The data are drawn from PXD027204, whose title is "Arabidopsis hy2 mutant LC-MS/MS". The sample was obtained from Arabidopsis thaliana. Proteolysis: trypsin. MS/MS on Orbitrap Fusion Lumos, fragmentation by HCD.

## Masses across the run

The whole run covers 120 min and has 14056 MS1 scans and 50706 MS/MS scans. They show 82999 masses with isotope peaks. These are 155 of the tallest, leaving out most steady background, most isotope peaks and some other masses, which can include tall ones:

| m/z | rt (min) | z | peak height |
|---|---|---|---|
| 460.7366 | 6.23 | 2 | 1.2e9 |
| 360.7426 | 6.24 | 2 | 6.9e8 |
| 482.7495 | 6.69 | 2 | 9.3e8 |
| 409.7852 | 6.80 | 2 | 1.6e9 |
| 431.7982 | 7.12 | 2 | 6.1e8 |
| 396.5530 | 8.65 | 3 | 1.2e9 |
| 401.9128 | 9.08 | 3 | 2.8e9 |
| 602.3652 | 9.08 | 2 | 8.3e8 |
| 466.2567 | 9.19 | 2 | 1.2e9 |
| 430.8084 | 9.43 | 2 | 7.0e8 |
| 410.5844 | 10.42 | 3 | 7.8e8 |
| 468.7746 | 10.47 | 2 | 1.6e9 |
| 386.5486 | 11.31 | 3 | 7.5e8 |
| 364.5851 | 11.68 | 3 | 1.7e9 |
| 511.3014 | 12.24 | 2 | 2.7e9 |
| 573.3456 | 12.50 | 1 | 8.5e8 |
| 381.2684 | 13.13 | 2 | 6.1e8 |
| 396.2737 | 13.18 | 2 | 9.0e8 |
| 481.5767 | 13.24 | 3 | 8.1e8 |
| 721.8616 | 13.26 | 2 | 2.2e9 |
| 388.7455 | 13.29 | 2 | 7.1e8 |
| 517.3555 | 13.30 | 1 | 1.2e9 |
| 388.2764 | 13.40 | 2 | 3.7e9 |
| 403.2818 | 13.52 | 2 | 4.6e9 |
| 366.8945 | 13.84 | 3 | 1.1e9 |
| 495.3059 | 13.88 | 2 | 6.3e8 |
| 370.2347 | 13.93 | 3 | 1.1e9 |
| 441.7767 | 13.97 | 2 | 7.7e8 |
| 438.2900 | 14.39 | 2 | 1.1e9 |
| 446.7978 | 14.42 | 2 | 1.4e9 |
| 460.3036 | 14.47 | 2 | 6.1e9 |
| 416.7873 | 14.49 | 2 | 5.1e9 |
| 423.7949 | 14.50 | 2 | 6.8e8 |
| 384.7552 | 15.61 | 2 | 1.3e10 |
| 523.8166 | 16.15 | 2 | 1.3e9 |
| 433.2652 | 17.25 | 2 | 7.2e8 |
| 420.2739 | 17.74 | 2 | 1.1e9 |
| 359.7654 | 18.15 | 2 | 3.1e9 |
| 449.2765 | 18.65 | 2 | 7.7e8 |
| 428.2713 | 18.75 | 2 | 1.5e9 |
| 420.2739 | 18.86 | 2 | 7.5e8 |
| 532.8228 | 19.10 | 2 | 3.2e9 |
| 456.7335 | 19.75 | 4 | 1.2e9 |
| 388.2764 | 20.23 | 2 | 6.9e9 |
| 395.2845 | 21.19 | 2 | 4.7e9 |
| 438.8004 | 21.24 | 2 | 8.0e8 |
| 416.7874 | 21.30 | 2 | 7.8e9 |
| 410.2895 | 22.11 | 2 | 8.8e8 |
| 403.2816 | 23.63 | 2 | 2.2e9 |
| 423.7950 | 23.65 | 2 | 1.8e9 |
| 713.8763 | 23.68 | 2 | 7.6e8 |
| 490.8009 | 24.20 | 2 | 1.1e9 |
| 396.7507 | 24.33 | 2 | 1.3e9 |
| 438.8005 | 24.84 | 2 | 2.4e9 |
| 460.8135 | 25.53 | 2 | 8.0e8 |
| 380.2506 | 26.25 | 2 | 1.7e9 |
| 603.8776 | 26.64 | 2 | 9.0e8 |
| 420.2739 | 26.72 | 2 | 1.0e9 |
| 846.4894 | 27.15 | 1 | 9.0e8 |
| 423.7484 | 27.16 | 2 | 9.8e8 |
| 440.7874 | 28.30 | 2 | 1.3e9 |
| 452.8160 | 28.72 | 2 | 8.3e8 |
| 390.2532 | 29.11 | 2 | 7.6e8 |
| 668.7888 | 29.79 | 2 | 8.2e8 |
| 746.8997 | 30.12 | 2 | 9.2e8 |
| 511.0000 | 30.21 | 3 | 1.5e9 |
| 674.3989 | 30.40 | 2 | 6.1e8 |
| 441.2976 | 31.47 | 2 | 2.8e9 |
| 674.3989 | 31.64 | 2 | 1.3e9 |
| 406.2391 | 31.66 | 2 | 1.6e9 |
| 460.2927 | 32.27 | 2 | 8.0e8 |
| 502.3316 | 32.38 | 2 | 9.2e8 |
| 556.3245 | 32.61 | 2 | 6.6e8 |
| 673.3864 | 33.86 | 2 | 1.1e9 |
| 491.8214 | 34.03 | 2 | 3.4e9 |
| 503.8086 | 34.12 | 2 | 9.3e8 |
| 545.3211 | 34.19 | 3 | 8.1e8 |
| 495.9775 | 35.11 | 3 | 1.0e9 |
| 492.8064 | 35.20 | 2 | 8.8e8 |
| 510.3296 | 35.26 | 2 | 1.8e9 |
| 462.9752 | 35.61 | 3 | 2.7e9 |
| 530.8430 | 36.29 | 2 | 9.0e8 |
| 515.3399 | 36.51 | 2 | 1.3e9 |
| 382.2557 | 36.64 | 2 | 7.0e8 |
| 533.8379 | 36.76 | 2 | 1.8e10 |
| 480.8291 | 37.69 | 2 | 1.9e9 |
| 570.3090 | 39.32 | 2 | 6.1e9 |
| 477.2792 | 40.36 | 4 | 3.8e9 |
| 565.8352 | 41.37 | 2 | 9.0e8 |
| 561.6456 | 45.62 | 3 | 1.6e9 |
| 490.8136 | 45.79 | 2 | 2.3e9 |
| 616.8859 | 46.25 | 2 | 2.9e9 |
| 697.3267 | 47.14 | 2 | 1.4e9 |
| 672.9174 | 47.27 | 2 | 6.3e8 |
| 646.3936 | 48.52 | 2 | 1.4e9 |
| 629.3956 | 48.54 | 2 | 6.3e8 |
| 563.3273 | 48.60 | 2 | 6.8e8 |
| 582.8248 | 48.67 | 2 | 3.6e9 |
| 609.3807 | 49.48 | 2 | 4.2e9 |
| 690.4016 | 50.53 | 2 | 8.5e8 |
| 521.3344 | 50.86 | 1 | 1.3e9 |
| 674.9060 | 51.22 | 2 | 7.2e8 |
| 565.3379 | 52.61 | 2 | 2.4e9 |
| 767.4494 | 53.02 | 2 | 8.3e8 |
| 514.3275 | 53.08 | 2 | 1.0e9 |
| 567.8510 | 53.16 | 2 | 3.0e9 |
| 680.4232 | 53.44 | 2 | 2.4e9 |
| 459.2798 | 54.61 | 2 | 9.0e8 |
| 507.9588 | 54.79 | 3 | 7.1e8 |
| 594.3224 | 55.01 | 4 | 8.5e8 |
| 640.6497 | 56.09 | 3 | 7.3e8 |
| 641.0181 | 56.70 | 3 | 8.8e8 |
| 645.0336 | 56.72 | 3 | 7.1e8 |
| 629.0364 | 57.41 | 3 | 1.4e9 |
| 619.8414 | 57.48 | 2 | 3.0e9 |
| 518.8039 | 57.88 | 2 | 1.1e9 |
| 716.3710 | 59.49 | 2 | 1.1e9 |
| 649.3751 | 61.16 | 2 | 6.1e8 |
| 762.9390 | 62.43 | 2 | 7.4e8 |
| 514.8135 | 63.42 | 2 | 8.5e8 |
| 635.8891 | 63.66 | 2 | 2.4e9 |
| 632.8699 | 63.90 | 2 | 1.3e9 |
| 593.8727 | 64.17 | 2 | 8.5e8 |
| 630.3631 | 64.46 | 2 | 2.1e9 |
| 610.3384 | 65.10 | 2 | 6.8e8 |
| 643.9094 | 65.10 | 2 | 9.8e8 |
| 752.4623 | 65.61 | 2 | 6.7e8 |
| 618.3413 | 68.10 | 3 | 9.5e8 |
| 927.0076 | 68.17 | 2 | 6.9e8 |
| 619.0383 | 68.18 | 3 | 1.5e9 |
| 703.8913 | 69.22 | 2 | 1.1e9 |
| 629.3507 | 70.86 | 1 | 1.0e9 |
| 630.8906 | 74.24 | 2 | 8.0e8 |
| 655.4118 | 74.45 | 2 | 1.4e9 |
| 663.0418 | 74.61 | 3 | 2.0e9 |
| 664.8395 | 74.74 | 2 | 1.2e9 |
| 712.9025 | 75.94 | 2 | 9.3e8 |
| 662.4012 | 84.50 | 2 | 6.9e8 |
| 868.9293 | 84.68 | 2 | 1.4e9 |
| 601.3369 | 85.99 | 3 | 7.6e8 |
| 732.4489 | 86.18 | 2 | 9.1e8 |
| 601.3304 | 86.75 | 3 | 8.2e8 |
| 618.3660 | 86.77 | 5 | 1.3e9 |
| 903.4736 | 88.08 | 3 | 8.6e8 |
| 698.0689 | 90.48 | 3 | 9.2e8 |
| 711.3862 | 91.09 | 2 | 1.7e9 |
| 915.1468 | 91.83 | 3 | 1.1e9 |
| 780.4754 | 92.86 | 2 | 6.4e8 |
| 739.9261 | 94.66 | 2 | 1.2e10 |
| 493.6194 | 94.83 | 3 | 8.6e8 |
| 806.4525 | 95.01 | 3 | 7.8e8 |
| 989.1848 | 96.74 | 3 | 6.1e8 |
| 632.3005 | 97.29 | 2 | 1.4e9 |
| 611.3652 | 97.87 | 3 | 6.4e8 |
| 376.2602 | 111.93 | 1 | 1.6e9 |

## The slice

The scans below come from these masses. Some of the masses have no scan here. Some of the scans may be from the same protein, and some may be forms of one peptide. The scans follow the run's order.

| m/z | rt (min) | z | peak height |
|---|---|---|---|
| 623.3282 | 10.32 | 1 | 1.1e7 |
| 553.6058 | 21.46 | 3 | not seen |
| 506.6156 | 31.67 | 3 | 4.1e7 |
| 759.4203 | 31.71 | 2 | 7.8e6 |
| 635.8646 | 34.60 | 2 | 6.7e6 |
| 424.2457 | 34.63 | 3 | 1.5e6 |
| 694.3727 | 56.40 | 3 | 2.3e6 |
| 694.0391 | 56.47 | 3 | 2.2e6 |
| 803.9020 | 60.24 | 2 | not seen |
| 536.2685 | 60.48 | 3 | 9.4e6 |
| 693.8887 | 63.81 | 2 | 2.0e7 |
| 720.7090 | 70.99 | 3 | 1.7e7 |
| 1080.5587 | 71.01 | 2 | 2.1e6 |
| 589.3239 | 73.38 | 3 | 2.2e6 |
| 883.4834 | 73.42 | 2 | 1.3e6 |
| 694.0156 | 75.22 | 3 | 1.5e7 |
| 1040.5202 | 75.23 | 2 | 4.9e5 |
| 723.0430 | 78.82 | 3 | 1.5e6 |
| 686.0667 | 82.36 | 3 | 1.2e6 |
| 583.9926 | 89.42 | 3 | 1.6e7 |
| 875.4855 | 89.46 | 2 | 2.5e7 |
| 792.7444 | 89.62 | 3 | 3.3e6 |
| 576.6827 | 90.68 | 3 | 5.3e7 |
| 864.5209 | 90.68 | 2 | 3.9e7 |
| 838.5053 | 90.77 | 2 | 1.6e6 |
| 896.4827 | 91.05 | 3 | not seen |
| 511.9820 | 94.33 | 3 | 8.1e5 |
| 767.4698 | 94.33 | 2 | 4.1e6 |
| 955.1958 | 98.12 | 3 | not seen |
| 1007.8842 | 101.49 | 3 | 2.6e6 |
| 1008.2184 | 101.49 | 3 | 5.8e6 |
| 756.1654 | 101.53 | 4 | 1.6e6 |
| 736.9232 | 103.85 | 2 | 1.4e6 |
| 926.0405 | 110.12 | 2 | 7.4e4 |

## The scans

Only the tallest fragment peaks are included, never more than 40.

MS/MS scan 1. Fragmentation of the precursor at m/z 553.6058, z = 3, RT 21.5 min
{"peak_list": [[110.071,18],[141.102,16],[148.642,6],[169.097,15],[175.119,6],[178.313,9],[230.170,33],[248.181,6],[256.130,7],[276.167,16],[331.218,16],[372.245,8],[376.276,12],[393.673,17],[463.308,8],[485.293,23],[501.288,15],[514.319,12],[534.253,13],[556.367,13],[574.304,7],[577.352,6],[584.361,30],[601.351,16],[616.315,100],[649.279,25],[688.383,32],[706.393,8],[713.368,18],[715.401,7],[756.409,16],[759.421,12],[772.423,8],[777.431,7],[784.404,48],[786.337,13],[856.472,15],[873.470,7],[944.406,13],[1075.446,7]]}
Marked peaks: 175.119 [y1], 276.167 [y2], 534.253 [y4], 649.279 [y5], 786.337 [y6], 393.673 [y6++], 944.406 [y8], 1075.446 [y9], 331.218 [b1], 485.293 [b3], 584.361 [b4], 715.401 [b5], 772.423 [b6], 873.470 [b7], 556.367 [a4], 110.071 [immonium H], 230.170 [tag ion]
Best candidate: (tmt)-TPGVMGTHDEETR (secure)

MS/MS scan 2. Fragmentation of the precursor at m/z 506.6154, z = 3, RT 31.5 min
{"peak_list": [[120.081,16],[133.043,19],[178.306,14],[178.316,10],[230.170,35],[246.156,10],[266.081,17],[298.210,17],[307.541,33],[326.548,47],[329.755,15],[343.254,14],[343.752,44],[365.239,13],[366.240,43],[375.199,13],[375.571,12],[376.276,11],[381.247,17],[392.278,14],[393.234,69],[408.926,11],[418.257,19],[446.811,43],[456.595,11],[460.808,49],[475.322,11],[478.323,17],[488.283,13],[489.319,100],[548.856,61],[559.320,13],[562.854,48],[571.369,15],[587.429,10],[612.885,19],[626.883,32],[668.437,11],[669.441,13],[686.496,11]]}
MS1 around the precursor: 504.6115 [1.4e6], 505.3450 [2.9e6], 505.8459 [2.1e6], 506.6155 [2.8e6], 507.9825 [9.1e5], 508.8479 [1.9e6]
Marked peaks: 266.081 [y2], 587.429 [b1], 686.496 [b2], 343.752 [b2++], 392.278 [b3++], 460.808 [b4++], 489.319 [b5++], 562.854 [b6++], 626.883 [b7++], 120.081 [immonium F], 133.043 [immonium C(cam)], 230.170 [tag ion]
Best candidate: (tmt)-K(tmt)VPHGFQC(cam)S (secure)

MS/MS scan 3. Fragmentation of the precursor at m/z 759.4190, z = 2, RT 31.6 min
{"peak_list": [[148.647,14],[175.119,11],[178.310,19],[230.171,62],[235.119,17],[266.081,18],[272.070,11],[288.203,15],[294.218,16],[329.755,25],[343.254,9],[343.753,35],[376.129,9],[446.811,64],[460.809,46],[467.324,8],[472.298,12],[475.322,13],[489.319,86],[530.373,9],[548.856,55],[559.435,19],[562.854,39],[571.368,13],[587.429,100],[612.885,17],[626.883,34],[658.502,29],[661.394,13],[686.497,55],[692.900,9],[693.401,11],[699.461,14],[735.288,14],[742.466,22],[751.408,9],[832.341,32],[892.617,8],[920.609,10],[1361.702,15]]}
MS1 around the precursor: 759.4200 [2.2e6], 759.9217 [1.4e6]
The same neutral mass as scan 2, at another charge and at about the same time. Recurring here: scan 2's b1, b2, b4++, b5++, b6++, b7++ and y2.
Marked peaks: 266.081 [y2], 735.288 [y6], 832.341 [y7], 587.429 [b1], 686.497 [b2], 920.609 [b4], 460.809 [b4++], 489.319 [b5++], 562.854 [b6++], 626.883 [b7++], 376.129 [y3-H2O], 559.435 [a1], 658.502 [a2], 892.617 [a4], 235.119 [int(PH)], 230.171 [tag ion]
Best candidate: (tmt)-K(tmt)VPHGFQC(cam)S (secure)

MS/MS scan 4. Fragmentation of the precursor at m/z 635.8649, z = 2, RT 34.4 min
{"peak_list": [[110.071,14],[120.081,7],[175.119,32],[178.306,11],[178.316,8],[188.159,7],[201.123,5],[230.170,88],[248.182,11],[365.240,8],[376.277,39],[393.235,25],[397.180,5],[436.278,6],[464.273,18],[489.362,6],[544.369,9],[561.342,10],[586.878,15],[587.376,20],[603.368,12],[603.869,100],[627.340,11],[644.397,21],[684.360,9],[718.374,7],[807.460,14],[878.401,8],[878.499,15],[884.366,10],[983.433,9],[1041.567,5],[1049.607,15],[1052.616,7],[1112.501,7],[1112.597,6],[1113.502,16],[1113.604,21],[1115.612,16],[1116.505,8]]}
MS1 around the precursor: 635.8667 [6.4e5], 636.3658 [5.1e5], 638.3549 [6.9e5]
Marked peaks: 376.277 [y1], 587.376 [y3], 644.397 [y4], 807.460 [y5], 878.499 [y6], 393.235 [b1], 464.273 [b2], 627.340 [b3], 684.360 [b4], 365.240 [a1], 436.278 [a2], 230.170 [tag ion]
Best candidate: (tmt)-YAYGPNK(tmt) (secure)

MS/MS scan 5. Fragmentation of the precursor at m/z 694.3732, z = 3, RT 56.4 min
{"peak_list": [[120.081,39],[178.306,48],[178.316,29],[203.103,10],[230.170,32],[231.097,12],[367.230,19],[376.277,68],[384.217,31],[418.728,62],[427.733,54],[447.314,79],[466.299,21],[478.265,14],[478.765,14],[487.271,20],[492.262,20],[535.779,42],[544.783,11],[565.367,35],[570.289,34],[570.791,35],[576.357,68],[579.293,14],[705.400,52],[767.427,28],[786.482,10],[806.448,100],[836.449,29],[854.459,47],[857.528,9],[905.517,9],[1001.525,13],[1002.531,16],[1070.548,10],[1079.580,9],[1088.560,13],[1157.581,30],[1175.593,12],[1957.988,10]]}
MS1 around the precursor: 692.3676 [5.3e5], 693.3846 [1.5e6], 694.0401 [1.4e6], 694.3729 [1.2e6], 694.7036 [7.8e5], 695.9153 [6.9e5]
Marked peaks: 376.277 [y1], 447.314 [y2], 576.357 [y3], 705.400 [y4], 806.448 [y5], 905.517 [y6], 1079.580 [y8], 367.230 [b1], 466.299 [b2], 565.367 [b3], 767.427 [b5], 384.217 [b5++], 854.459 [b6], 427.733 [b6++], 1001.525 [b7], 1088.560 [b8], 544.783 [b8++], 1175.593 [b9], 836.449 [b6-H2O], 418.728 [b6-H2O++], 492.262 [b7-H2O++], 1070.548 [b8-H2O], 535.779 [b8-H2O++], 1157.581 [b9-H2O], 579.293 [b9-H2O++], 203.103 [int(TE-CO)], 231.097 [int(TE)], 120.081 [immonium F], 230.170 [tag ion], 1002.531 [b7 iso1]
Best candidate: (tmt)-HVVSDSFSSVTEEAK(tmt) selected as M+1 (secure)

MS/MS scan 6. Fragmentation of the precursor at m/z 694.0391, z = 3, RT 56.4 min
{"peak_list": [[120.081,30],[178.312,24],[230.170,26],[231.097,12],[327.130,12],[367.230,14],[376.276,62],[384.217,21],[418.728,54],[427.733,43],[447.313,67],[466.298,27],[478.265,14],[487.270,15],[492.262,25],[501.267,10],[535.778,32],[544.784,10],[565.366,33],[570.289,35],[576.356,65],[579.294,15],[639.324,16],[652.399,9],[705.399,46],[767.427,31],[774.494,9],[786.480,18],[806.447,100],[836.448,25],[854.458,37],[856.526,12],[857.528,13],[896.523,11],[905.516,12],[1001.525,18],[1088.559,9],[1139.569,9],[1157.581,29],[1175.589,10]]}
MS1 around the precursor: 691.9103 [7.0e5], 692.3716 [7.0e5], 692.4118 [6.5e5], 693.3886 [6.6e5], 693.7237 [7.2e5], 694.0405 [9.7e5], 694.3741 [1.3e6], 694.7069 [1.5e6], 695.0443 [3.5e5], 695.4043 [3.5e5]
Marked peaks: 376.276 [y1], 447.313 [y2], 576.356 [y3], 705.399 [y4], 806.447 [y5], 905.516 [y6], 367.230 [b1], 466.298 [b2], 565.366 [b3], 652.399 [b4], 767.427 [b5], 384.217 [b5++], 854.458 [b6], 427.733 [b6++], 1001.525 [b7], 501.267 [b7++], 1088.559 [b8], 544.784 [b8++], 1175.589 [b9], 836.448 [b6-H2O], 418.728 [b6-H2O++], 492.262 [b7-H2O++], 535.778 [b8-H2O++], 1157.581 [b9-H2O], 579.294 [b9-H2O++], 231.097 [int(TE)], 120.081 [immonium F], 230.170 [tag ion]
Best candidate: (tmt)-HVVSDSFSSVTEEAK(tmt) (secure)

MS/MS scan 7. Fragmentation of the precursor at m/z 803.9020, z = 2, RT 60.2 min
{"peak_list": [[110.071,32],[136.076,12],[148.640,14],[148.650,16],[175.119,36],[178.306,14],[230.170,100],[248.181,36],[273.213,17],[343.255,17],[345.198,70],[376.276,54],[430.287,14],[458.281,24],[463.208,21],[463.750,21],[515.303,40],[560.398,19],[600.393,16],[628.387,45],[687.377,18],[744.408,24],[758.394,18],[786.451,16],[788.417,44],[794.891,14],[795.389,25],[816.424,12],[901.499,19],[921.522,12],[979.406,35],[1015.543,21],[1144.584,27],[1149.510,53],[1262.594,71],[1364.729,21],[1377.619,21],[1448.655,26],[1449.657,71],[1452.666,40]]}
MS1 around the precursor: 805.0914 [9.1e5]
Marked peaks: 175.119 [y1], 463.208 [y3], 979.406 [y7], 1149.510 [y9], 1262.594 [y10], 345.198 [b1], 458.281 [b2], 515.303 [b3], 628.387 [b4], 788.417 [b5], 901.499 [b6], 1015.543 [b7], 1144.584 [b8], 430.287 [a2], 600.393 [a4], 794.891 [prec-H2O++], 795.389 [prec-NH3++], 230.170 [tag ion]
Best candidate: (tmt)-DLGIC(cam)LNEC(cam)QR (secure)

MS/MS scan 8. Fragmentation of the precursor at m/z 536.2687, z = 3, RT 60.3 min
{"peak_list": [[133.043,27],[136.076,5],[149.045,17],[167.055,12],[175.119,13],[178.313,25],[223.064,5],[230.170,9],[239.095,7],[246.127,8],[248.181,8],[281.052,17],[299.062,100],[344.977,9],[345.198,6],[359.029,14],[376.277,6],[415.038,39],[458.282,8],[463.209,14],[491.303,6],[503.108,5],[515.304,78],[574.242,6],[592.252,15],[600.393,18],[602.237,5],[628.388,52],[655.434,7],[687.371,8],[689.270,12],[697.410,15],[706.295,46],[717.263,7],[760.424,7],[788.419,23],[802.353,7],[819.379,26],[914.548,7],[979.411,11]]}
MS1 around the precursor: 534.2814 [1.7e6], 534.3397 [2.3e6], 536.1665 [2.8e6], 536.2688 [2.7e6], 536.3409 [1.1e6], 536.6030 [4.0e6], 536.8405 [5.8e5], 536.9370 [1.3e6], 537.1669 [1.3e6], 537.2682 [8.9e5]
The same neutral mass as scan 7, in a different charge state and at about the same time. The peaks in common include that scan's b1, b2, b3, b4, b5, y1, y3 and y7.
Marked peaks: 175.119 [y1], 463.209 [y3], 592.252 [y4], 706.295 [y5], 819.379 [y6], 979.411 [y7], 345.198 [b1], 458.282 [b2], 515.304 [b3], 628.388 [b4], 788.419 [b5], 574.242 [y4-H2O], 689.270 [y5-NH3], 802.353 [y6-NH3], 600.393 [a4], 760.424 [a5], 133.043 [immonium C(cam)], 230.170 [tag ion]
Best candidate: (tmt)-DLGIC(cam)LNEC(cam)QR (secure)

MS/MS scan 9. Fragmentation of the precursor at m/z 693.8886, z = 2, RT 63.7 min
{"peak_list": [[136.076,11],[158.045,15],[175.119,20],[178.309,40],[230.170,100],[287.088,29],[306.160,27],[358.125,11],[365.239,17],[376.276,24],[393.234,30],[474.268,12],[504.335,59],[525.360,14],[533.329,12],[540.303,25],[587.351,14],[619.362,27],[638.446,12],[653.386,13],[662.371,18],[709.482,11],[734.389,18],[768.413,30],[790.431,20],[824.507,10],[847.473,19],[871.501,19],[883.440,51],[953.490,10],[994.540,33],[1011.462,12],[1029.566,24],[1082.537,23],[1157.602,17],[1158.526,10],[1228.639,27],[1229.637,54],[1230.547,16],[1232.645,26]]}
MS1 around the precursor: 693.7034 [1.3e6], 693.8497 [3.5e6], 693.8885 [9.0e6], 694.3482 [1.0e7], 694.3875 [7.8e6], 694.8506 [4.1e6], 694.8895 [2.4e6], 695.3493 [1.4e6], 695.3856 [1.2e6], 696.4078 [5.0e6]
Marked peaks: 376.276 [y1], 504.335 [y2], 619.362 [y3], 734.389 [y4], 847.473 [y5], 994.540 [y6], 393.234 [b1], 540.303 [b2], 653.386 [b3], 768.413 [b4], 883.440 [b5], 365.239 [a1], 136.076 [immonium Y], 230.170 [tag ion]
Best candidate: (tmt)-YFLDDQK(tmt) (secure)

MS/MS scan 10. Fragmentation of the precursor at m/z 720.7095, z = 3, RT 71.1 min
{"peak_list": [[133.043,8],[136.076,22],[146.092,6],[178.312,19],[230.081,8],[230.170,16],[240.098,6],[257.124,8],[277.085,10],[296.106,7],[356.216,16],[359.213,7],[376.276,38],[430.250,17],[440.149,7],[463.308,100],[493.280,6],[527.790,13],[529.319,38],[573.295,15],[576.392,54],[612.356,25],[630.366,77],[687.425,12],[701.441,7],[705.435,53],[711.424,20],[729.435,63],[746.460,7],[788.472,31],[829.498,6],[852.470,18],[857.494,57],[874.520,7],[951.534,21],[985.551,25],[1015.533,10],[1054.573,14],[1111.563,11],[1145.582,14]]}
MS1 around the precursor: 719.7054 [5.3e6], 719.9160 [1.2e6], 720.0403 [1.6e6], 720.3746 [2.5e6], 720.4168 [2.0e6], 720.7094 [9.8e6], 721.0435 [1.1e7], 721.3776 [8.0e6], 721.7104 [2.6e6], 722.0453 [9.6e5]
Marked peaks: 376.276 [y1], 463.308 [y2], 576.392 [y3], 705.435 [y4], 852.470 [y5], 1015.533 [y6], 359.213 [b1], 430.250 [b2], 529.319 [b3], 630.366 [b4], 729.435 [b5], 857.494 [b6], 985.551 [b7], 1145.582 [b8], 687.425 [y4-H2O], 788.472 [y5-CH4SO], 951.534 [y6-CH4SO], 1111.563 [y7-CH4SO], 612.356 [b4-H2O], 711.424 [b5-H2O], 701.441 [a5], 829.498 [a6], 257.124 [int(QQ)], 277.085 [int(M(ox)E)], 440.149 [int(YM(ox)E)], 133.043 [immonium C(cam)], 136.076 [immonium Y], 230.170 [tag ion]
Best candidate: (tmt)-EAVTVQQC(cam)YM(ox)ELSK(tmt) (secure)

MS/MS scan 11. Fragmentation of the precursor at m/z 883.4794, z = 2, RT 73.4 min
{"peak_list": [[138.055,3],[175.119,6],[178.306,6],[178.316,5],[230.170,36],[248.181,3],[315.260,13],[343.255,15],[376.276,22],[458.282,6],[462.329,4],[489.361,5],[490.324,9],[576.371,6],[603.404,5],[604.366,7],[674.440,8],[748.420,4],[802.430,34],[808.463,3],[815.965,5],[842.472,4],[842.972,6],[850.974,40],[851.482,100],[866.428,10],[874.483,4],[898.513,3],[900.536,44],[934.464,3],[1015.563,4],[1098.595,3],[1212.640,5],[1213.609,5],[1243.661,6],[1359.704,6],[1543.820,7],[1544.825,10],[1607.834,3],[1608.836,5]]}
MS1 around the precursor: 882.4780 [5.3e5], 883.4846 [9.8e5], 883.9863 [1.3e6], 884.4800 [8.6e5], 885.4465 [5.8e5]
Marked peaks: 376.276 [y1], 489.361 [y2], 603.404 [y3], 674.440 [y4], 900.536 [y6], 1015.563 [y7], 343.255 [b1], 490.324 [b2], 604.366 [b3], 866.428 [b5], 1098.595 [y8-CH4SO], 1212.640 [y9-CH4SO], 1359.704 [y10-CH4SO], 802.430 [b5-CH4SO], 1213.609 [b9-CH4SO], 315.260 [a1], 462.329 [a2], 576.371 [a3], 851.482 [prec-CH4SO++], 874.483 [prec-H2O++], 230.170 [tag ion]
Best candidate: (tmt)-LFNM(ox)DPEANIK(tmt) (secure)

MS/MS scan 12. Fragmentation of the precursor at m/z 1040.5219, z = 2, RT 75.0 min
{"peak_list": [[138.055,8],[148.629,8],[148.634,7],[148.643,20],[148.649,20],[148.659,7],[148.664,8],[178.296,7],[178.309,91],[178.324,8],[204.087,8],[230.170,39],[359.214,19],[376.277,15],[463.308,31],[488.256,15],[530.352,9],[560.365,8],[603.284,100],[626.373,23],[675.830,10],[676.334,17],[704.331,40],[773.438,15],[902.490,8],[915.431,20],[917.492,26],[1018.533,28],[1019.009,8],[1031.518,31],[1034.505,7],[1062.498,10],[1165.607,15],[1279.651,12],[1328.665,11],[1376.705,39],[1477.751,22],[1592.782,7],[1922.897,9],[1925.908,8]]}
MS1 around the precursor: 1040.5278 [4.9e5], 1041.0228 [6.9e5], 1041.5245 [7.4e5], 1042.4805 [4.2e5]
Marked peaks: 376.277 [y1], 463.308 [y2], 626.373 [y3], 773.438 [y4], 917.492 [y6], 1018.533 [y7], 1165.607 [y8], 1279.651 [y9], 1376.705 [y10], 1477.751 [y11], 1592.782 [y12], 359.214 [b1], 488.256 [b2], 603.284 [b3], 704.331 [b4], 915.431 [b6], 1062.498 [b7], 676.334 [a4], 1034.505 [a7], 1031.518 [prec-H2O++], 230.170 [tag ion]
Best candidate: (tmt)-EEDTPNFTGSFYSK(tmt) (secure)

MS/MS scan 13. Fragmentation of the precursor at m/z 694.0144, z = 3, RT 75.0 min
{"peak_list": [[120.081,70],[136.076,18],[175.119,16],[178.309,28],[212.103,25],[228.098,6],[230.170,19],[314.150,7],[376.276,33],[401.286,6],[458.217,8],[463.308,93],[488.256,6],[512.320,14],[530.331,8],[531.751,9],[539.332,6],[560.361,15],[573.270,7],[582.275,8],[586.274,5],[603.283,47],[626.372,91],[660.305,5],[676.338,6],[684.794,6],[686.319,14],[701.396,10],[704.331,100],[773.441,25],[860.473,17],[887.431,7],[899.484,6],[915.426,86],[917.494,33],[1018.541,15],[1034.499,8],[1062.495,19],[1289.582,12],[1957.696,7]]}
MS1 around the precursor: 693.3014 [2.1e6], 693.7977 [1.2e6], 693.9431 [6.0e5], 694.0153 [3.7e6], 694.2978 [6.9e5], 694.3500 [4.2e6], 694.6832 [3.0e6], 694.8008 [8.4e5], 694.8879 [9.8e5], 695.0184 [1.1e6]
The same neutral mass as scan 12, at another charge and at about the same time. The peaks in common include that scan's b6, b7, y1, y2, y3, y4, y6 and y7.
Marked peaks: 376.276 [y1], 463.308 [y2], 626.372 [y3], 773.441 [y4], 860.473 [y5], 917.494 [y6], 1018.541 [y7], 488.256 [b2], 603.283 [b3], 704.331 [b4], 915.426 [b6], 1062.495 [b7], 899.484 [y6-H2O], 686.319 [b4-H2O], 1289.582 [b10-H2O], 676.338 [a4], 887.431 [a6], 1034.499 [a7], 212.103 [int(PN)], 120.081 [immonium F], 136.076 [immonium Y], 230.170 [tag ion]
Best candidate: (tmt)-EEDTPNFTGSFYSK(tmt) (secure)

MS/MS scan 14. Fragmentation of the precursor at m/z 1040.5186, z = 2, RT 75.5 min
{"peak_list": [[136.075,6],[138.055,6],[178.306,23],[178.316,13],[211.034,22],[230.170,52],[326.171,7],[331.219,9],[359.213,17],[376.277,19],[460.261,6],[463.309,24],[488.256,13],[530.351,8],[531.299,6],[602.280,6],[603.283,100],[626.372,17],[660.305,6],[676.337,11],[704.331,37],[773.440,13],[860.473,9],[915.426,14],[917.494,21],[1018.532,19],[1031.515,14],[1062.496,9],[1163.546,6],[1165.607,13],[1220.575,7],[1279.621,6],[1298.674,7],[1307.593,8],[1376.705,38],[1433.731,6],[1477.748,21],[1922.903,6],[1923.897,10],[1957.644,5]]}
Same neutral mass as scan 13, at another charge and at about the same time. Shared peaks include scan 13's b7, y1, y2, y3, y4, y5, y6 and y7.
Marked peaks: 376.277 [y1], 463.309 [y2], 626.372 [y3], 773.440 [y4], 860.473 [y5], 917.494 [y6], 1018.532 [y7], 1165.607 [y8], 1376.705 [y10], 1477.748 [y11], 359.213 [b1], 488.256 [b2], 603.283 [b3], 704.331 [b4], 915.426 [b6], 1062.496 [b7], 1163.546 [b8], 1220.575 [b9], 1307.593 [b10], 331.219 [a1], 460.261 [a2], 676.337 [a4], 1031.515 [prec-H2O++], 136.075 [immonium Y], 230.170 [tag ion]
Best candidate: (tmt)-EEDTPNFTGSFYSK(tmt) (secure)

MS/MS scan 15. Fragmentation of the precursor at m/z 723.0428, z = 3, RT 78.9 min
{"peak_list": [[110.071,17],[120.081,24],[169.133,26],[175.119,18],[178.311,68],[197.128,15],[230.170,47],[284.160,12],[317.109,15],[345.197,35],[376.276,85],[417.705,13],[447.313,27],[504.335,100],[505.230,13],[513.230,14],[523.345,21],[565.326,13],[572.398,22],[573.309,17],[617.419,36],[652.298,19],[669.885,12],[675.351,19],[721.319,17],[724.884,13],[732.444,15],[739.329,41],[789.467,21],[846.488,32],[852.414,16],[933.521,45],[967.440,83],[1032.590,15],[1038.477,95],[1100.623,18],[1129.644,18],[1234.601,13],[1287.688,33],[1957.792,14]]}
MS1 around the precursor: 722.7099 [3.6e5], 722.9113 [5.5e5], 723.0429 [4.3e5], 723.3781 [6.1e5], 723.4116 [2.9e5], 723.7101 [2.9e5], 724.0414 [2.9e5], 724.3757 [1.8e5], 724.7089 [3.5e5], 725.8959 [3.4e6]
Marked peaks: 376.276 [y1], 447.313 [y2], 504.335 [y3], 617.419 [y4], 732.444 [y5], 789.467 [y6], 846.488 [y7], 933.521 [y8], 1032.590 [y9], 1129.644 [y10], 565.326 [y10++], 345.197 [b1], 505.230 [b2], 652.298 [b3], 739.329 [b4], 852.414 [b5], 967.440 [b6], 1038.477 [b7], 1234.601 [b9], 721.319 [b4-H2O], 169.133 [int(PV-CO)], 197.128 [int(PV)], 284.160 [int(PVS)], 317.109 [int(SGGD)], 513.230 [int(PVSGGD)], 120.081 [immonium F], 230.170 [tag ion]
Best candidate: (tmt)-N(deam)C(cam)FSIDAPVSGGDLGAK(tmt) (secure)

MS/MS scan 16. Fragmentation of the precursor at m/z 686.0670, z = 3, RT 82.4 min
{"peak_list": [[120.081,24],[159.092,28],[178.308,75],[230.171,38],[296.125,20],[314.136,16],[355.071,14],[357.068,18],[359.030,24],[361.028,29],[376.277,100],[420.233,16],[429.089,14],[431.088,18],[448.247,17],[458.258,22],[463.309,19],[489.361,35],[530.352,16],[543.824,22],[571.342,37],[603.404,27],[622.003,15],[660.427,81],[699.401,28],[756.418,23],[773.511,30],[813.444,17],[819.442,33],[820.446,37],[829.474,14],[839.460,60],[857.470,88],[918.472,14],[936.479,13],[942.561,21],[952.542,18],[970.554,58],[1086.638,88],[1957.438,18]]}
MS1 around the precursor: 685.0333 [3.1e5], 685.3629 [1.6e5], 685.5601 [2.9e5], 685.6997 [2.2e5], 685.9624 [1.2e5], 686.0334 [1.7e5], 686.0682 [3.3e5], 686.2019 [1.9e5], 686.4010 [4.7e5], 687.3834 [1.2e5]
Marked peaks: 376.277 [y1], 489.361 [y2], 603.404 [y3], 660.427 [y4], 773.511 [y5], 1086.638 [y8], 543.824 [y8++], 458.258 [b2], 571.342 [b3], 699.401 [b4], 756.418 [b5], 857.470 [b6], 970.554 [b7], 839.460 [b6-H2O], 952.542 [b7-H2O], 829.474 [a6], 942.561 [a7], 296.125 [int(PSE-H2O)], 314.136 [int(PSE)], 230.171 [tag ion]
Best candidate: (tmt)-NNIQGTIPSELGNLK(tmt) (secure)

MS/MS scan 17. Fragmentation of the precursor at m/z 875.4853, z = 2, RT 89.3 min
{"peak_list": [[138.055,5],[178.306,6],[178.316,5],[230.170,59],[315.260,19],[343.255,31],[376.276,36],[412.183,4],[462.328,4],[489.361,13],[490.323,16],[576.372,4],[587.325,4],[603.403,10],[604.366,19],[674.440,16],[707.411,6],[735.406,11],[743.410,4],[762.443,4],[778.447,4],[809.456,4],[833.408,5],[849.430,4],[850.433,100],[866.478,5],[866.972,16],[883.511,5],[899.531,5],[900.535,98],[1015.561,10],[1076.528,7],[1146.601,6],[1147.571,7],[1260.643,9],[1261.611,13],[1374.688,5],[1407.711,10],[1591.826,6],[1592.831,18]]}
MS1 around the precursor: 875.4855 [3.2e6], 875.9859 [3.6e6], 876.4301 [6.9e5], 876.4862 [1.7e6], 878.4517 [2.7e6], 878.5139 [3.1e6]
Compared with scan 11, the neutral mass is about 15.99 Da lighter. Recurring here: that scan's b2, b3, y1, y2, y3, y4, y6 and y7. Shifted by that mass: that scan's b5 to 850.433.
Marked peaks: 376.276 [y1], 489.361 [y2], 603.403 [y3], 674.440 [y4], 900.535 [y6], 1015.561 [y7], 1146.601 [y8], 1260.643 [y9], 1407.711 [y10], 343.255 [b1], 490.323 [b2], 604.366 [b3], 735.406 [b4], 850.433 [b5], 1076.528 [b7], 1147.571 [b8], 1261.611 [b9], 1374.688 [b10], 883.511 [y6-NH3], 833.408 [b5-NH3], 315.260 [a1], 462.328 [a2], 576.372 [a3], 707.411 [a4], 866.478 [prec-H2O++], 866.972 [prec-NH3++], 412.183 [int(PEAN)], 230.170 [tag ion]
Best candidate: (tmt)-LFNMDPEANIK(tmt) (secure)

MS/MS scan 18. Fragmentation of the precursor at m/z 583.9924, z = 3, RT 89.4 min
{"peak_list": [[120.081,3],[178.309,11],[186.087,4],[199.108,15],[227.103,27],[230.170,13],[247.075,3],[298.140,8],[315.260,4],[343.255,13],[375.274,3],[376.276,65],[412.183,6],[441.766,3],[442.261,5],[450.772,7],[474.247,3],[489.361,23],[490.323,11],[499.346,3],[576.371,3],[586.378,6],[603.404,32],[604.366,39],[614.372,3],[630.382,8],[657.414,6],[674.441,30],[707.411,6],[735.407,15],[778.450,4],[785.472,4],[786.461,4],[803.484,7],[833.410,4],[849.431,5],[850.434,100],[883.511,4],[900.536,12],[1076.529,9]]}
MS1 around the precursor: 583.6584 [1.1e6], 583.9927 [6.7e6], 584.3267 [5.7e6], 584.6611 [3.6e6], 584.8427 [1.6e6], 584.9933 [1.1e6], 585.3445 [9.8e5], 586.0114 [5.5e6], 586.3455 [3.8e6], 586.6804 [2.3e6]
The same neutral mass as scan 17, in a different charge state and at about the same time. Shared peaks include that scan's b4, b5, b7, y1, y2, y3, y4 and y6.
Marked peaks: 376.276 [y1], 489.361 [y2], 603.404 [y3], 674.441 [y4], 803.484 [y5], 900.536 [y6], 450.772 [y6++], 343.255 [b1], 490.323 [b2], 604.366 [b3], 735.407 [b4], 850.434 [b5], 1076.529 [b7], 586.378 [y3-NH3], 657.414 [y4-NH3], 785.472 [y5-H2O], 786.461 [y5-NH3], 883.511 [y6-NH3], 441.766 [y6-H2O++], 442.261 [y6-NH3++], 833.410 [b5-NH3], 315.260 [a1], 576.371 [a3], 707.411 [a4], 186.087 [int(AN)], 199.108 [int(PE-CO)], 227.103 [int(PE)], 247.075 [int(MD)], 298.140 [int(PEA)], 412.183 [int(PEAN)], 120.081 [immonium F], 230.170 [tag ion]
Best candidate: (tmt)-LFNMDPEANIK(tmt) (secure)

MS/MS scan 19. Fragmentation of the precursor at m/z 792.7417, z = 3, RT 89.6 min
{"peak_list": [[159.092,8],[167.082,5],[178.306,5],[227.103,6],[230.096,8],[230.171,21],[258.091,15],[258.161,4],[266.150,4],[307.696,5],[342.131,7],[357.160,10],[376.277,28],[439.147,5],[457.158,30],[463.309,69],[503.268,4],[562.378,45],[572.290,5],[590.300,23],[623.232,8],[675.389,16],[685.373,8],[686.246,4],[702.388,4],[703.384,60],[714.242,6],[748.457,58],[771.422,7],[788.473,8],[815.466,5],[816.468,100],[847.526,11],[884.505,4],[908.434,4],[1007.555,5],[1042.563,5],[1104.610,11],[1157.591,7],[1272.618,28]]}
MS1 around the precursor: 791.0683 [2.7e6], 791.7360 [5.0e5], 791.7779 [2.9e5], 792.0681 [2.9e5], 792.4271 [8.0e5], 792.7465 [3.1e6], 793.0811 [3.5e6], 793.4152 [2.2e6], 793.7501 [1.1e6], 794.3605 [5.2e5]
Marked peaks: 376.277 [y1], 463.309 [y2], 562.378 [y3], 748.457 [y4], 847.526 [y5], 1007.555 [y6], 1104.610 [y7], 503.268 [b3], 590.300 [b4], 703.384 [b5], 816.468 [b6], 1042.563 [b8], 1157.591 [b9], 1272.618 [b10], 572.290 [b4-H2O], 685.373 [b5-H2O], 675.389 [a5], 788.473 [a6], 227.103 [int(PE)], 230.096 [int(PC(cam)-CO)], 258.091 [int(PC(cam))], 342.131 [int(PED)], 357.160 [int(PC(cam)V)], 457.158 [int(PEDD)], 714.242 [int(PEDDPC(cam))], 159.092 [immonium W], 230.171 [tag ion]
Best candidate: (tmt)-DGTSIIPEDDPC(cam)VWVSK(tmt) (secure)

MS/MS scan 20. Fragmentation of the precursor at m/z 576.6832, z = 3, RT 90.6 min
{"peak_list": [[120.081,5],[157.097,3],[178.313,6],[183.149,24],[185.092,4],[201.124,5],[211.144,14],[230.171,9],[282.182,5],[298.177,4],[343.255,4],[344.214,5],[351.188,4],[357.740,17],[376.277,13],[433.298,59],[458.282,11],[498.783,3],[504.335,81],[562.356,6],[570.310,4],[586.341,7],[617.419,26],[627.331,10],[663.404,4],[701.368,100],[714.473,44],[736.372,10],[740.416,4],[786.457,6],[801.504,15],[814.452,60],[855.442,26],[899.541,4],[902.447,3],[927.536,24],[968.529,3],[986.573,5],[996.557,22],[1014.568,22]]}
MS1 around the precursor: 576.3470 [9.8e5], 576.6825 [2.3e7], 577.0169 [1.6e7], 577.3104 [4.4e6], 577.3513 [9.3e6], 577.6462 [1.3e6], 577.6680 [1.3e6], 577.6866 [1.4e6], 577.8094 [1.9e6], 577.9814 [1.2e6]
Marked peaks: 376.277 [y1], 433.298 [y2], 504.335 [y3], 617.419 [y4], 714.473 [y5], 357.740 [y5++], 801.504 [y6], 343.255 [b1], 458.282 [b2], 586.341 [b3], 701.368 [b4], 814.452 [b5], 927.536 [b6], 1014.568 [b7], 996.557 [b7-H2O], 786.457 [a5], 899.541 [a6], 986.573 [a7], 157.097 [int(SP-CO)], 183.149 [int(PL-CO)], 185.092 [int(SP)], 201.124 [int(LS)], 211.144 [int(PL)], 282.182 [int(PLA)], 298.177 [int(LSP)], 230.171 [tag ion]
Best candidate: (tmt)-LDQDILSPLAGK(tmt) (secure)

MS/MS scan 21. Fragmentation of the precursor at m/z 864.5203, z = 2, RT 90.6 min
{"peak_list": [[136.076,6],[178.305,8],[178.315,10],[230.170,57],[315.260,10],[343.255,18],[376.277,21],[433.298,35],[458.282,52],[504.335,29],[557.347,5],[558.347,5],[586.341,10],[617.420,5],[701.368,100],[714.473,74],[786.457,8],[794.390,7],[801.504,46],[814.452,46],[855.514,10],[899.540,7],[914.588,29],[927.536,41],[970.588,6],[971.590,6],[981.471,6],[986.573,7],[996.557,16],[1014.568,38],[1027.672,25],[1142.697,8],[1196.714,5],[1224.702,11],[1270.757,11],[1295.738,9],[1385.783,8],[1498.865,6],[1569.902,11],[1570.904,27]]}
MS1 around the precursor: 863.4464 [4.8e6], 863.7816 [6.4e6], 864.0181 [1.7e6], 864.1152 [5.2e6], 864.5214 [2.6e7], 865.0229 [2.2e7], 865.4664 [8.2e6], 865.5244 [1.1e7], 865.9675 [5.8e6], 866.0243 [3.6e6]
Same neutral mass as scan 20, at another charge and at about the same time. The peaks in common include that scan's b6, b7, y1, y2, y3, y4, y5 and y6.
Marked peaks: 376.277 [y1], 433.298 [y2], 504.335 [y3], 617.420 [y4], 714.473 [y5], 801.504 [y6], 914.588 [y7], 1027.672 [y8], 1142.697 [y9], 1270.757 [y10], 1385.783 [y11], 343.255 [b1], 458.282 [b2], 586.341 [b3], 701.368 [b4], 814.452 [b5], 927.536 [b6], 1014.568 [b7], 1224.702 [b9], 1295.738 [b10], 996.557 [b7-H2O], 315.260 [a1], 558.347 [a3], 786.457 [a5], 899.540 [a6], 986.573 [a7], 1196.714 [a9], 855.514 [prec-H2O++], 230.170 [tag ion]
Best candidate: (tmt)-LDQDILSPLAGK(tmt) (secure)

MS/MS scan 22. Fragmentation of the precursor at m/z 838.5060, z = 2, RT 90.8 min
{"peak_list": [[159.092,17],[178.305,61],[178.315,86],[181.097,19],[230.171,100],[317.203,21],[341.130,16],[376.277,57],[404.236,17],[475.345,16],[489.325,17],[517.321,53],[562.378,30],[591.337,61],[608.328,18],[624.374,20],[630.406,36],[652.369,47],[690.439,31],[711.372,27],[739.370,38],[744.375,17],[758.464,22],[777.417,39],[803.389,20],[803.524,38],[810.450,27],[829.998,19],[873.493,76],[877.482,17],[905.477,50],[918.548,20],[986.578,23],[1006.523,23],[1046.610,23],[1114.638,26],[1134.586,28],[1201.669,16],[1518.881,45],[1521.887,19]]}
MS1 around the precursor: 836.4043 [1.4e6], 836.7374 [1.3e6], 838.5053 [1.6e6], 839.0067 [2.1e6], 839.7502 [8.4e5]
Marked peaks: 376.277 [y1], 475.345 [y2], 562.378 [y3], 690.439 [y4], 803.524 [y5], 918.548 [y6], 1046.610 [y7], 317.203 [b1], 404.236 [b2], 517.321 [b3], 630.406 [b4], 758.464 [b5], 873.493 [b6], 986.578 [b7], 1114.638 [b8], 1201.669 [b9], 489.325 [a3], 829.998 [prec-NH3++], 230.171 [tag ion]
Best candidate: (tmt)-SSLLQDIQSVK(tmt) (secure)

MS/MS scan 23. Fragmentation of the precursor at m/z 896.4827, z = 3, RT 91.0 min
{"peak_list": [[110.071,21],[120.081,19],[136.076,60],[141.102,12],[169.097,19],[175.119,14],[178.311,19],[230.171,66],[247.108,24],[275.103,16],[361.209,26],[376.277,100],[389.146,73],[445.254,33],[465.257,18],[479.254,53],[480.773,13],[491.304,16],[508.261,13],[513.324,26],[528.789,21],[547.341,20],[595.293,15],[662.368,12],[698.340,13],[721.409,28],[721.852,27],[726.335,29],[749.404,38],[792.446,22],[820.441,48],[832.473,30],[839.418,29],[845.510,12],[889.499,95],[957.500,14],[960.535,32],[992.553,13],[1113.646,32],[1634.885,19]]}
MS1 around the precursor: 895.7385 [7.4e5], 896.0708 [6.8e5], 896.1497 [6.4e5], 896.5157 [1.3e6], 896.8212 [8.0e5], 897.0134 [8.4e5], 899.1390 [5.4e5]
Marked peaks: 376.277 [y1], 547.341 [y3], 662.368 [y4], 832.473 [y6], 1113.646 [y9], 749.404 [b4], 820.441 [b5], 957.500 [b6], 479.254 [b6++], 528.789 [b7++], 721.852 [b11-H2O++], 721.409 [a4], 792.446 [a5], 141.102 [int(PA-CO)], 169.097 [int(PA)], 110.071 [immonium H], 136.076 [immonium Y], 230.171 [tag ion]
Best candidate: (tmt)-LYQDAHVMDGTLPAIGLDNGK(tmt) selected as M+1 (probable)

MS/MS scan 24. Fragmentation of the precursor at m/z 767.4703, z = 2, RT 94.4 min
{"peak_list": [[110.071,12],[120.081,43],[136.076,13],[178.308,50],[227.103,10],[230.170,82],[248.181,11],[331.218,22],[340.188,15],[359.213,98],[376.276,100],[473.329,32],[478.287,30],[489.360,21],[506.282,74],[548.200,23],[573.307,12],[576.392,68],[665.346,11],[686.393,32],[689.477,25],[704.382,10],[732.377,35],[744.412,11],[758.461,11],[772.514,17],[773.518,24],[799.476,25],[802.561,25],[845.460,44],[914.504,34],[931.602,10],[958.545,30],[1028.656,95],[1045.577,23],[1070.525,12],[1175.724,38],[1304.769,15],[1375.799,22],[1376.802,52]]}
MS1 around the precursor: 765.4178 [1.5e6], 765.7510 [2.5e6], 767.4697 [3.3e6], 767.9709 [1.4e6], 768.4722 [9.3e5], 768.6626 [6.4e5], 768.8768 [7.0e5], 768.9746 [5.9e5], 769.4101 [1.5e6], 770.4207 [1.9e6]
Marked peaks: 376.276 [y1], 489.360 [y2], 576.392 [y3], 689.477 [y4], 802.561 [y5], 931.602 [y6], 1028.656 [y7], 1175.724 [y8], 359.213 [b1], 506.282 [b2], 732.377 [b4], 845.460 [b5], 958.545 [b6], 1045.577 [b7], 331.218 [a1], 478.287 [a2], 704.382 [a4], 758.461 [prec-H2O++], 227.103 [int(PE)], 340.188 [int(PEL)], 120.081 [immonium F], 230.170 [tag ion]
Best candidate: (tmt)-EFPELLSIK(tmt) (secure)

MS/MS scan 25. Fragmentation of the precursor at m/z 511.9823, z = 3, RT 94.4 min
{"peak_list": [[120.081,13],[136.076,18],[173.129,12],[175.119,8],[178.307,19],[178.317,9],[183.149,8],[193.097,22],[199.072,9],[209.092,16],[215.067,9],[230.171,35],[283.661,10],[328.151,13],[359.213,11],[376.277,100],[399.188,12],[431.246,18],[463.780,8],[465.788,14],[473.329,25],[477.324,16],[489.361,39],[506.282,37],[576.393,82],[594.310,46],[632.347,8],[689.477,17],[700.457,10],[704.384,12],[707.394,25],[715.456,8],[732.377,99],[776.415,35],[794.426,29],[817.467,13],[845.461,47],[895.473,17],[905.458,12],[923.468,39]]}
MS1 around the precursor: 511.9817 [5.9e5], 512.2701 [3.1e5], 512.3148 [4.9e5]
The same neutral mass as scan 24, in a different charge state and at about the same time. The peaks in common include that scan's b1, b2, b4, b5, y1, y2, y3 and y4.
Marked peaks: 376.277 [y1], 489.361 [y2], 576.393 [y3], 689.477 [y4], 359.213 [b1], 506.282 [b2], 732.377 [b4], 845.461 [b5], 704.384 [a4], 817.467 [a5], 120.081 [immonium F], 230.171 [tag ion]
Best candidate: (tmt)-EFPELLSIK(tmt) (secure)

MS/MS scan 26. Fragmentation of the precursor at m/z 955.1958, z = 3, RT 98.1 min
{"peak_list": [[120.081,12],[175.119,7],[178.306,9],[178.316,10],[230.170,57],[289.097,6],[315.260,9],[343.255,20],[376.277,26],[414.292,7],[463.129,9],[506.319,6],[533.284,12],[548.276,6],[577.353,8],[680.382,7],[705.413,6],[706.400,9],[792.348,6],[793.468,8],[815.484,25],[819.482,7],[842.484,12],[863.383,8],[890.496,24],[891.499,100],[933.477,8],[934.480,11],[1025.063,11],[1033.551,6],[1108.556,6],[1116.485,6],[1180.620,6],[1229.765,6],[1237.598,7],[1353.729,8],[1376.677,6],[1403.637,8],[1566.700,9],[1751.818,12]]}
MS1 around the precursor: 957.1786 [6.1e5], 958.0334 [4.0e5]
Marked peaks: 376.277 [y1], 815.484 [y6], 1229.765 [y8], 343.255 [b1], 414.292 [b2], 577.353 [b3], 706.400 [b4], 819.482 [b5], 1108.556 [b7], 1237.598 [b8], 1025.063 [b14++], 315.260 [a1], 230.170 [tag ion]
Best candidate: (tmt)-LAYELC(cam)EEVNALGK(tmt)PAEAAK(tmt) (probable)

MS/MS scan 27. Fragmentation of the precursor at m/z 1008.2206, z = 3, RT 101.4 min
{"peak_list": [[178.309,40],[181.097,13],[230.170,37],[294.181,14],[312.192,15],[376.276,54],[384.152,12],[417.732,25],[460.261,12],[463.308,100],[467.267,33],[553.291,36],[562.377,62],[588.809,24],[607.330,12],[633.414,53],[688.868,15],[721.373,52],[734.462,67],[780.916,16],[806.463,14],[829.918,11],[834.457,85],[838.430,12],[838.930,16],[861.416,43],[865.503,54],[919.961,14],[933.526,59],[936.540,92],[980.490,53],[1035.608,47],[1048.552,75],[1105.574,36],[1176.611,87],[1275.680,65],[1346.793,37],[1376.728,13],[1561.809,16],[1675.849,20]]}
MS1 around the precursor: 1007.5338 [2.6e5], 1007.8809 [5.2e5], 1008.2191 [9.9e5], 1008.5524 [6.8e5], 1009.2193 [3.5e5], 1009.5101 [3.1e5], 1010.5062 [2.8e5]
Marked peaks: 376.276 [y1], 463.308 [y2], 562.377 [y3], 633.414 [y4], 734.462 [y5], 865.503 [y6], 936.540 [y7], 1035.608 [y8], 1346.793 [y11], 460.261 [b2], 607.330 [b3], 721.373 [b4], 834.457 [b5], 933.526 [b6], 1048.552 [b7], 1105.574 [b8], 1176.611 [b9], 1275.680 [b10], 1376.728 [b11], 1561.809 [b13], 1675.849 [b14], 806.463 [a5], 294.181 [int(PTL-H2O)], 312.192 [int(PTL)], 230.170 [tag ion]
Best candidate: (tmt)-TEFNLVDGAVTANNPTLVAMTAVSK(tmt) selected as M+1 (secure)

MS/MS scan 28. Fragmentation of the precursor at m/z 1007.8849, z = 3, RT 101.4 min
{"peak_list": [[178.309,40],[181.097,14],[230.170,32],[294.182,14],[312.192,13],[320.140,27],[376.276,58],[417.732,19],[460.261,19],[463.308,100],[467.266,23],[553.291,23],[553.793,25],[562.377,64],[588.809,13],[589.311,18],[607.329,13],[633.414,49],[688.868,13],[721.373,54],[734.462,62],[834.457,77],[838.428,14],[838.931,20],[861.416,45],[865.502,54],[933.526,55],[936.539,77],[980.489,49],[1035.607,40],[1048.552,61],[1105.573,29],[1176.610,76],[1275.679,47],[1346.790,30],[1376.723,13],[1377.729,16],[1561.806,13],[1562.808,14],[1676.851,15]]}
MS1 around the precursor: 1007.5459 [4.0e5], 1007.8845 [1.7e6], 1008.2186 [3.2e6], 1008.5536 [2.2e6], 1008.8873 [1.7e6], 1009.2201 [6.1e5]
Marked peaks: 376.276 [y1], 463.308 [y2], 562.377 [y3], 633.414 [y4], 734.462 [y5], 865.502 [y6], 936.539 [y7], 1035.607 [y8], 1346.790 [y11], 460.261 [b2], 607.329 [b3], 721.373 [b4], 834.457 [b5], 933.526 [b6], 1048.552 [b7], 1105.573 [b8], 1176.610 [b9], 1275.679 [b10], 1376.723 [b11], 1561.806 [b13], 294.182 [int(PTL-H2O)], 312.192 [int(PTL)], 230.170 [tag ion], 1377.729 [b11 iso1], 1562.808 [b13 iso1]
Best candidate: (tmt)-TEFNLVDGAVTANNPTLVAMTAVSK(tmt) (secure)

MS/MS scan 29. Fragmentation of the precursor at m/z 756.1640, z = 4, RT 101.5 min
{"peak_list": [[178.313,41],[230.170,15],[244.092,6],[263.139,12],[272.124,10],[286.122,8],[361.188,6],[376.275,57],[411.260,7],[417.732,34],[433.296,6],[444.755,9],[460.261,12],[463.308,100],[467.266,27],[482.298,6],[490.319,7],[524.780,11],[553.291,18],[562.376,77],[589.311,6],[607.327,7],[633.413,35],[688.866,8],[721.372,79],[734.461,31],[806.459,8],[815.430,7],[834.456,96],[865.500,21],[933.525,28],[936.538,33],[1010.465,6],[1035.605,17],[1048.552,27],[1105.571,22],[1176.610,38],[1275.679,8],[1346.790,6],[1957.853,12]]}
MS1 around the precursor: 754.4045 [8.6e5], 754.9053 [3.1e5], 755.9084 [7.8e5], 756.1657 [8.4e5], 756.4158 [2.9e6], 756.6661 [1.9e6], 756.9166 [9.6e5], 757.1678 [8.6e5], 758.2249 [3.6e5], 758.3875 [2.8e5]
Same neutral mass as scan 28, at another charge and at about the same time. The peaks in common include scan 28's y2, y3, y4, y5, y6, y7, y8 and y11.
Marked peaks: 376.275 [y1], 463.308 [y2], 562.376 [y3], 633.413 [y4], 734.461 [y5], 865.500 [y6], 936.538 [y7], 1035.605 [y8], 1346.790 [y11], 460.261 [b2], 607.327 [b3], 721.372 [b4], 834.456 [b5], 933.525 [b6], 1048.552 [b7], 1105.571 [b8], 1176.610 [b9], 1275.679 [b10], 806.459 [a5], 244.092 [int(DGA)], 272.124 [int(VDG)], 411.260 [int(PTLV)], 482.298 [int(PTLVA)], 230.170 [tag ion]
Best candidate: (tmt)-TEFNLVDGAVTANNPTLVAMTAVSK(tmt) (secure)

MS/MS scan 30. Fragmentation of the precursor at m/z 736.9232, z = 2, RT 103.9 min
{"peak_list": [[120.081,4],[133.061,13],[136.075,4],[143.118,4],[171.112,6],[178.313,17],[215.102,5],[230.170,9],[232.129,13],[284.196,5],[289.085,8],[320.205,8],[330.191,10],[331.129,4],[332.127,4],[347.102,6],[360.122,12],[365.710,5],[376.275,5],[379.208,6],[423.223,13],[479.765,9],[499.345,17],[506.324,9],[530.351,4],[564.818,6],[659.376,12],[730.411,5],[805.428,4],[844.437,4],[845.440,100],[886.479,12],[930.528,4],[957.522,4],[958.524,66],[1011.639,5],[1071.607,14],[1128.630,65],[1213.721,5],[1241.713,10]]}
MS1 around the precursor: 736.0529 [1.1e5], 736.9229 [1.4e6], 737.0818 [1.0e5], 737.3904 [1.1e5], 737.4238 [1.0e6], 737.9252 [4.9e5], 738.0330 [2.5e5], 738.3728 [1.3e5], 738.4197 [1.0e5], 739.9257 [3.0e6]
Marked peaks: 133.061 [y1], 232.129 [y2], 499.345 [b3], 659.376 [b4], 730.411 [b5], 845.440 [b6], 958.524 [b7], 1071.607 [b8], 1128.630 [b9], 1241.713 [b10], 215.102 [y2-NH3], 930.528 [a7], 1213.721 [a10], 143.118 [int(LG-CO)], 171.112 [int(LG)], 284.196 [int(LLG)], 347.102 [int(C(cam)AD)], 230.170 [tag ion]
Best candidate: (tmt)-LGVC(cam)ADLLGLVN (secure)

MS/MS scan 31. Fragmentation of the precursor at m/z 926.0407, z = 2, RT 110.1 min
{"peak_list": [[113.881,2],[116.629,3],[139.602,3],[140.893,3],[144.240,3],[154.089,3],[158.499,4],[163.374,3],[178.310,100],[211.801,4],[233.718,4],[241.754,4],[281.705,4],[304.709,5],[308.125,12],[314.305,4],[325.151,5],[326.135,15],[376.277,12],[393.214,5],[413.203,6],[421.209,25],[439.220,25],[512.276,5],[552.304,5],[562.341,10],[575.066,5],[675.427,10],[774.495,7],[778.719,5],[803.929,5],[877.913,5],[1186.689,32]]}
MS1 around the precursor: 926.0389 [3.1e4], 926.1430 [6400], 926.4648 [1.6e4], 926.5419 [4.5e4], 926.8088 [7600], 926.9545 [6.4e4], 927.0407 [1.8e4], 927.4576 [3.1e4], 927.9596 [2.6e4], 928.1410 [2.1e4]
Marked peaks: none
Best candidate: no reliable match

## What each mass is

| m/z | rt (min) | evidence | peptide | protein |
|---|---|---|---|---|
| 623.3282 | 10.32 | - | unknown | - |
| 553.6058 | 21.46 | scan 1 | (tmt)-TPGVMGTHDEETR | PLDDELTA |
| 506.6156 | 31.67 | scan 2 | (tmt)-K(tmt)VPHGFQC(cam)S | At2g45180 (Q42044) |
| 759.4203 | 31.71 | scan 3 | (tmt)-K(tmt)VPHGFQC(cam)S | At2g45180 (Q42044) |
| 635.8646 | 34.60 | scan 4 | (tmt)-YAYGPNK(tmt) | RHM1 |
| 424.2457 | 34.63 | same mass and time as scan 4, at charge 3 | (tmt)-YAYGPNK(tmt) | RHM1 |
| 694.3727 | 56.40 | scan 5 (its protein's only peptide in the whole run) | (tmt)-HVVSDSFSSVTEEAK(tmt) selected as M+1 | hypothetical protein (A0A7G2E0N8) (rests on one peptide) |
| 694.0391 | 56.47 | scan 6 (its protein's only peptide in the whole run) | (tmt)-HVVSDSFSSVTEEAK(tmt) | hypothetical protein (A0A7G2E0N8) (rests on one peptide) |
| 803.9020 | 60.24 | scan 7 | (tmt)-DLGIC(cam)LNEC(cam)QR | At4g29120 |
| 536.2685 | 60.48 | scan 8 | (tmt)-DLGIC(cam)LNEC(cam)QR | At4g29120 |
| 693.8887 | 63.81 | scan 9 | (tmt)-YFLDDQK(tmt) | RHM1 (or a close relative) |
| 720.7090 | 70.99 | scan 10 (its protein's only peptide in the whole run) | (tmt)-EAVTVQQC(cam)YM(ox)ELSK(tmt) | RGP1 (rests on one peptide) |
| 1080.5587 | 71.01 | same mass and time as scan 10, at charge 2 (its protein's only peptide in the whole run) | (tmt)-EAVTVQQC(cam)YM(ox)ELSK(tmt) | RGP1 (rests on one peptide) |
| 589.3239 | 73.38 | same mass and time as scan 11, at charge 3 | (tmt)-LFNM(ox)DPEANIK(tmt) | RHM1 |
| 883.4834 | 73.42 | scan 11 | (tmt)-LFNM(ox)DPEANIK(tmt) | RHM1 |
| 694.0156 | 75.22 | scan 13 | (tmt)-EEDTPNFTGSFYSK(tmt) | RHM1 (or a close relative) |
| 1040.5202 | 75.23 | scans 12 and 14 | (tmt)-EEDTPNFTGSFYSK(tmt) | RHM1 (or a close relative) |
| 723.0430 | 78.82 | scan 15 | (tmt)-N(deam)C(cam)FSIDAPVSGGDLGAK(tmt) | At4g29120 |
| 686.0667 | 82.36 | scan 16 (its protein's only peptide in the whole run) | (tmt)-NNIQGTIPSELGNLK(tmt) | LRR1 (rests on one peptide) |
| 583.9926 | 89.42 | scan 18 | (tmt)-LFNMDPEANIK(tmt) | RHM1 |
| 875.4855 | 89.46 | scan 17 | (tmt)-LFNMDPEANIK(tmt) | RHM1 |
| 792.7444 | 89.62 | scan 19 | (tmt)-DGTSIIPEDDPC(cam)VWVSK(tmt) | PLDDELTA |
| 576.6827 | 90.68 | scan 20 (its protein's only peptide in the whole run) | (tmt)-LDQDILSPLAGK(tmt) | hypothetical protein (A0A7G2E8E7) (rests on one peptide) |
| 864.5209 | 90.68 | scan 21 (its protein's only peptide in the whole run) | (tmt)-LDQDILSPLAGK(tmt) | hypothetical protein (A0A7G2E8E7) (rests on one peptide) |
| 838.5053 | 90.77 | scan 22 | (tmt)-SSLLQDIQSVK(tmt) | RHM1 |
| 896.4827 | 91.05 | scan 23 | (tmt)-LYQDAHVMDGTLPAIGLDNGK(tmt) selected as M+1 | PLDDELTA |
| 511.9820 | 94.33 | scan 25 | (tmt)-EFPELLSIK(tmt) | RHM1 |
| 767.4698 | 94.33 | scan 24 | (tmt)-EFPELLSIK(tmt) | RHM1 |
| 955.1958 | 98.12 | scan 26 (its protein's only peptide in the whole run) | (tmt)-LAYELC(cam)EEVNALGK(tmt)PAEAAK(tmt) | ELP1 (rests on one peptide) |
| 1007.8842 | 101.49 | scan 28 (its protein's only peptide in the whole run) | (tmt)-TEFNLVDGAVTANNPTLVAMTAVSK(tmt) | PLP1 (rests on one peptide) |
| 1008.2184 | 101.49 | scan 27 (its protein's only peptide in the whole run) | (tmt)-TEFNLVDGAVTANNPTLVAMTAVSK(tmt) selected as M+1 | PLP1 (rests on one peptide) |
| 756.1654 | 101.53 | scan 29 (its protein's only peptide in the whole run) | (tmt)-TEFNLVDGAVTANNPTLVAMTAVSK(tmt) | PLP1 (rests on one peptide) |
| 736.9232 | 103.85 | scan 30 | (tmt)-LGVC(cam)ADLLGLVN | At2g45180 (Q42044) |
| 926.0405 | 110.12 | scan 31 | unknown | - |

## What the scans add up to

- Scans 1, 19 and 23: 3 peptides of Phospholipase D delta (PLDDELTA, Q9C5Y0). These scans cover residues 213-233, 314-326 and 505-521 of its 868 residues.
- Scans 2, 3 and 30: 2 peptides of At2g45180 (At2g45180, Q42044). These scans cover residues 59-70 and 126-134 of its 134 residues.
- Scans 4, 9, 11, 12, 13, 14, 17, 18, 22, 24 and 25: 6 peptides of Trifunctional UDP-glucose 4,6-dehydratase/UDP-4-keto-6-deoxy-D-glucose 3,5-epimerase/UDP-4-keto-L-rhamnose-reductase RHM1 (RHM1, Q9SYM5). These scans cover residues 268-278, 290-296, 422-432, 505-518, 647-655 and 661-667 of its 669 residues. 2 of the peptides could also come from a close relative.
- Scans 7, 8 and 15: 2 peptides of Probable 3-hydroxyisobutyrate dehydrogenase-like 1, mitochondrial (At4g29120, Q9SZE1). These scans cover residues 150-166 and 276-286 of its 334 residues.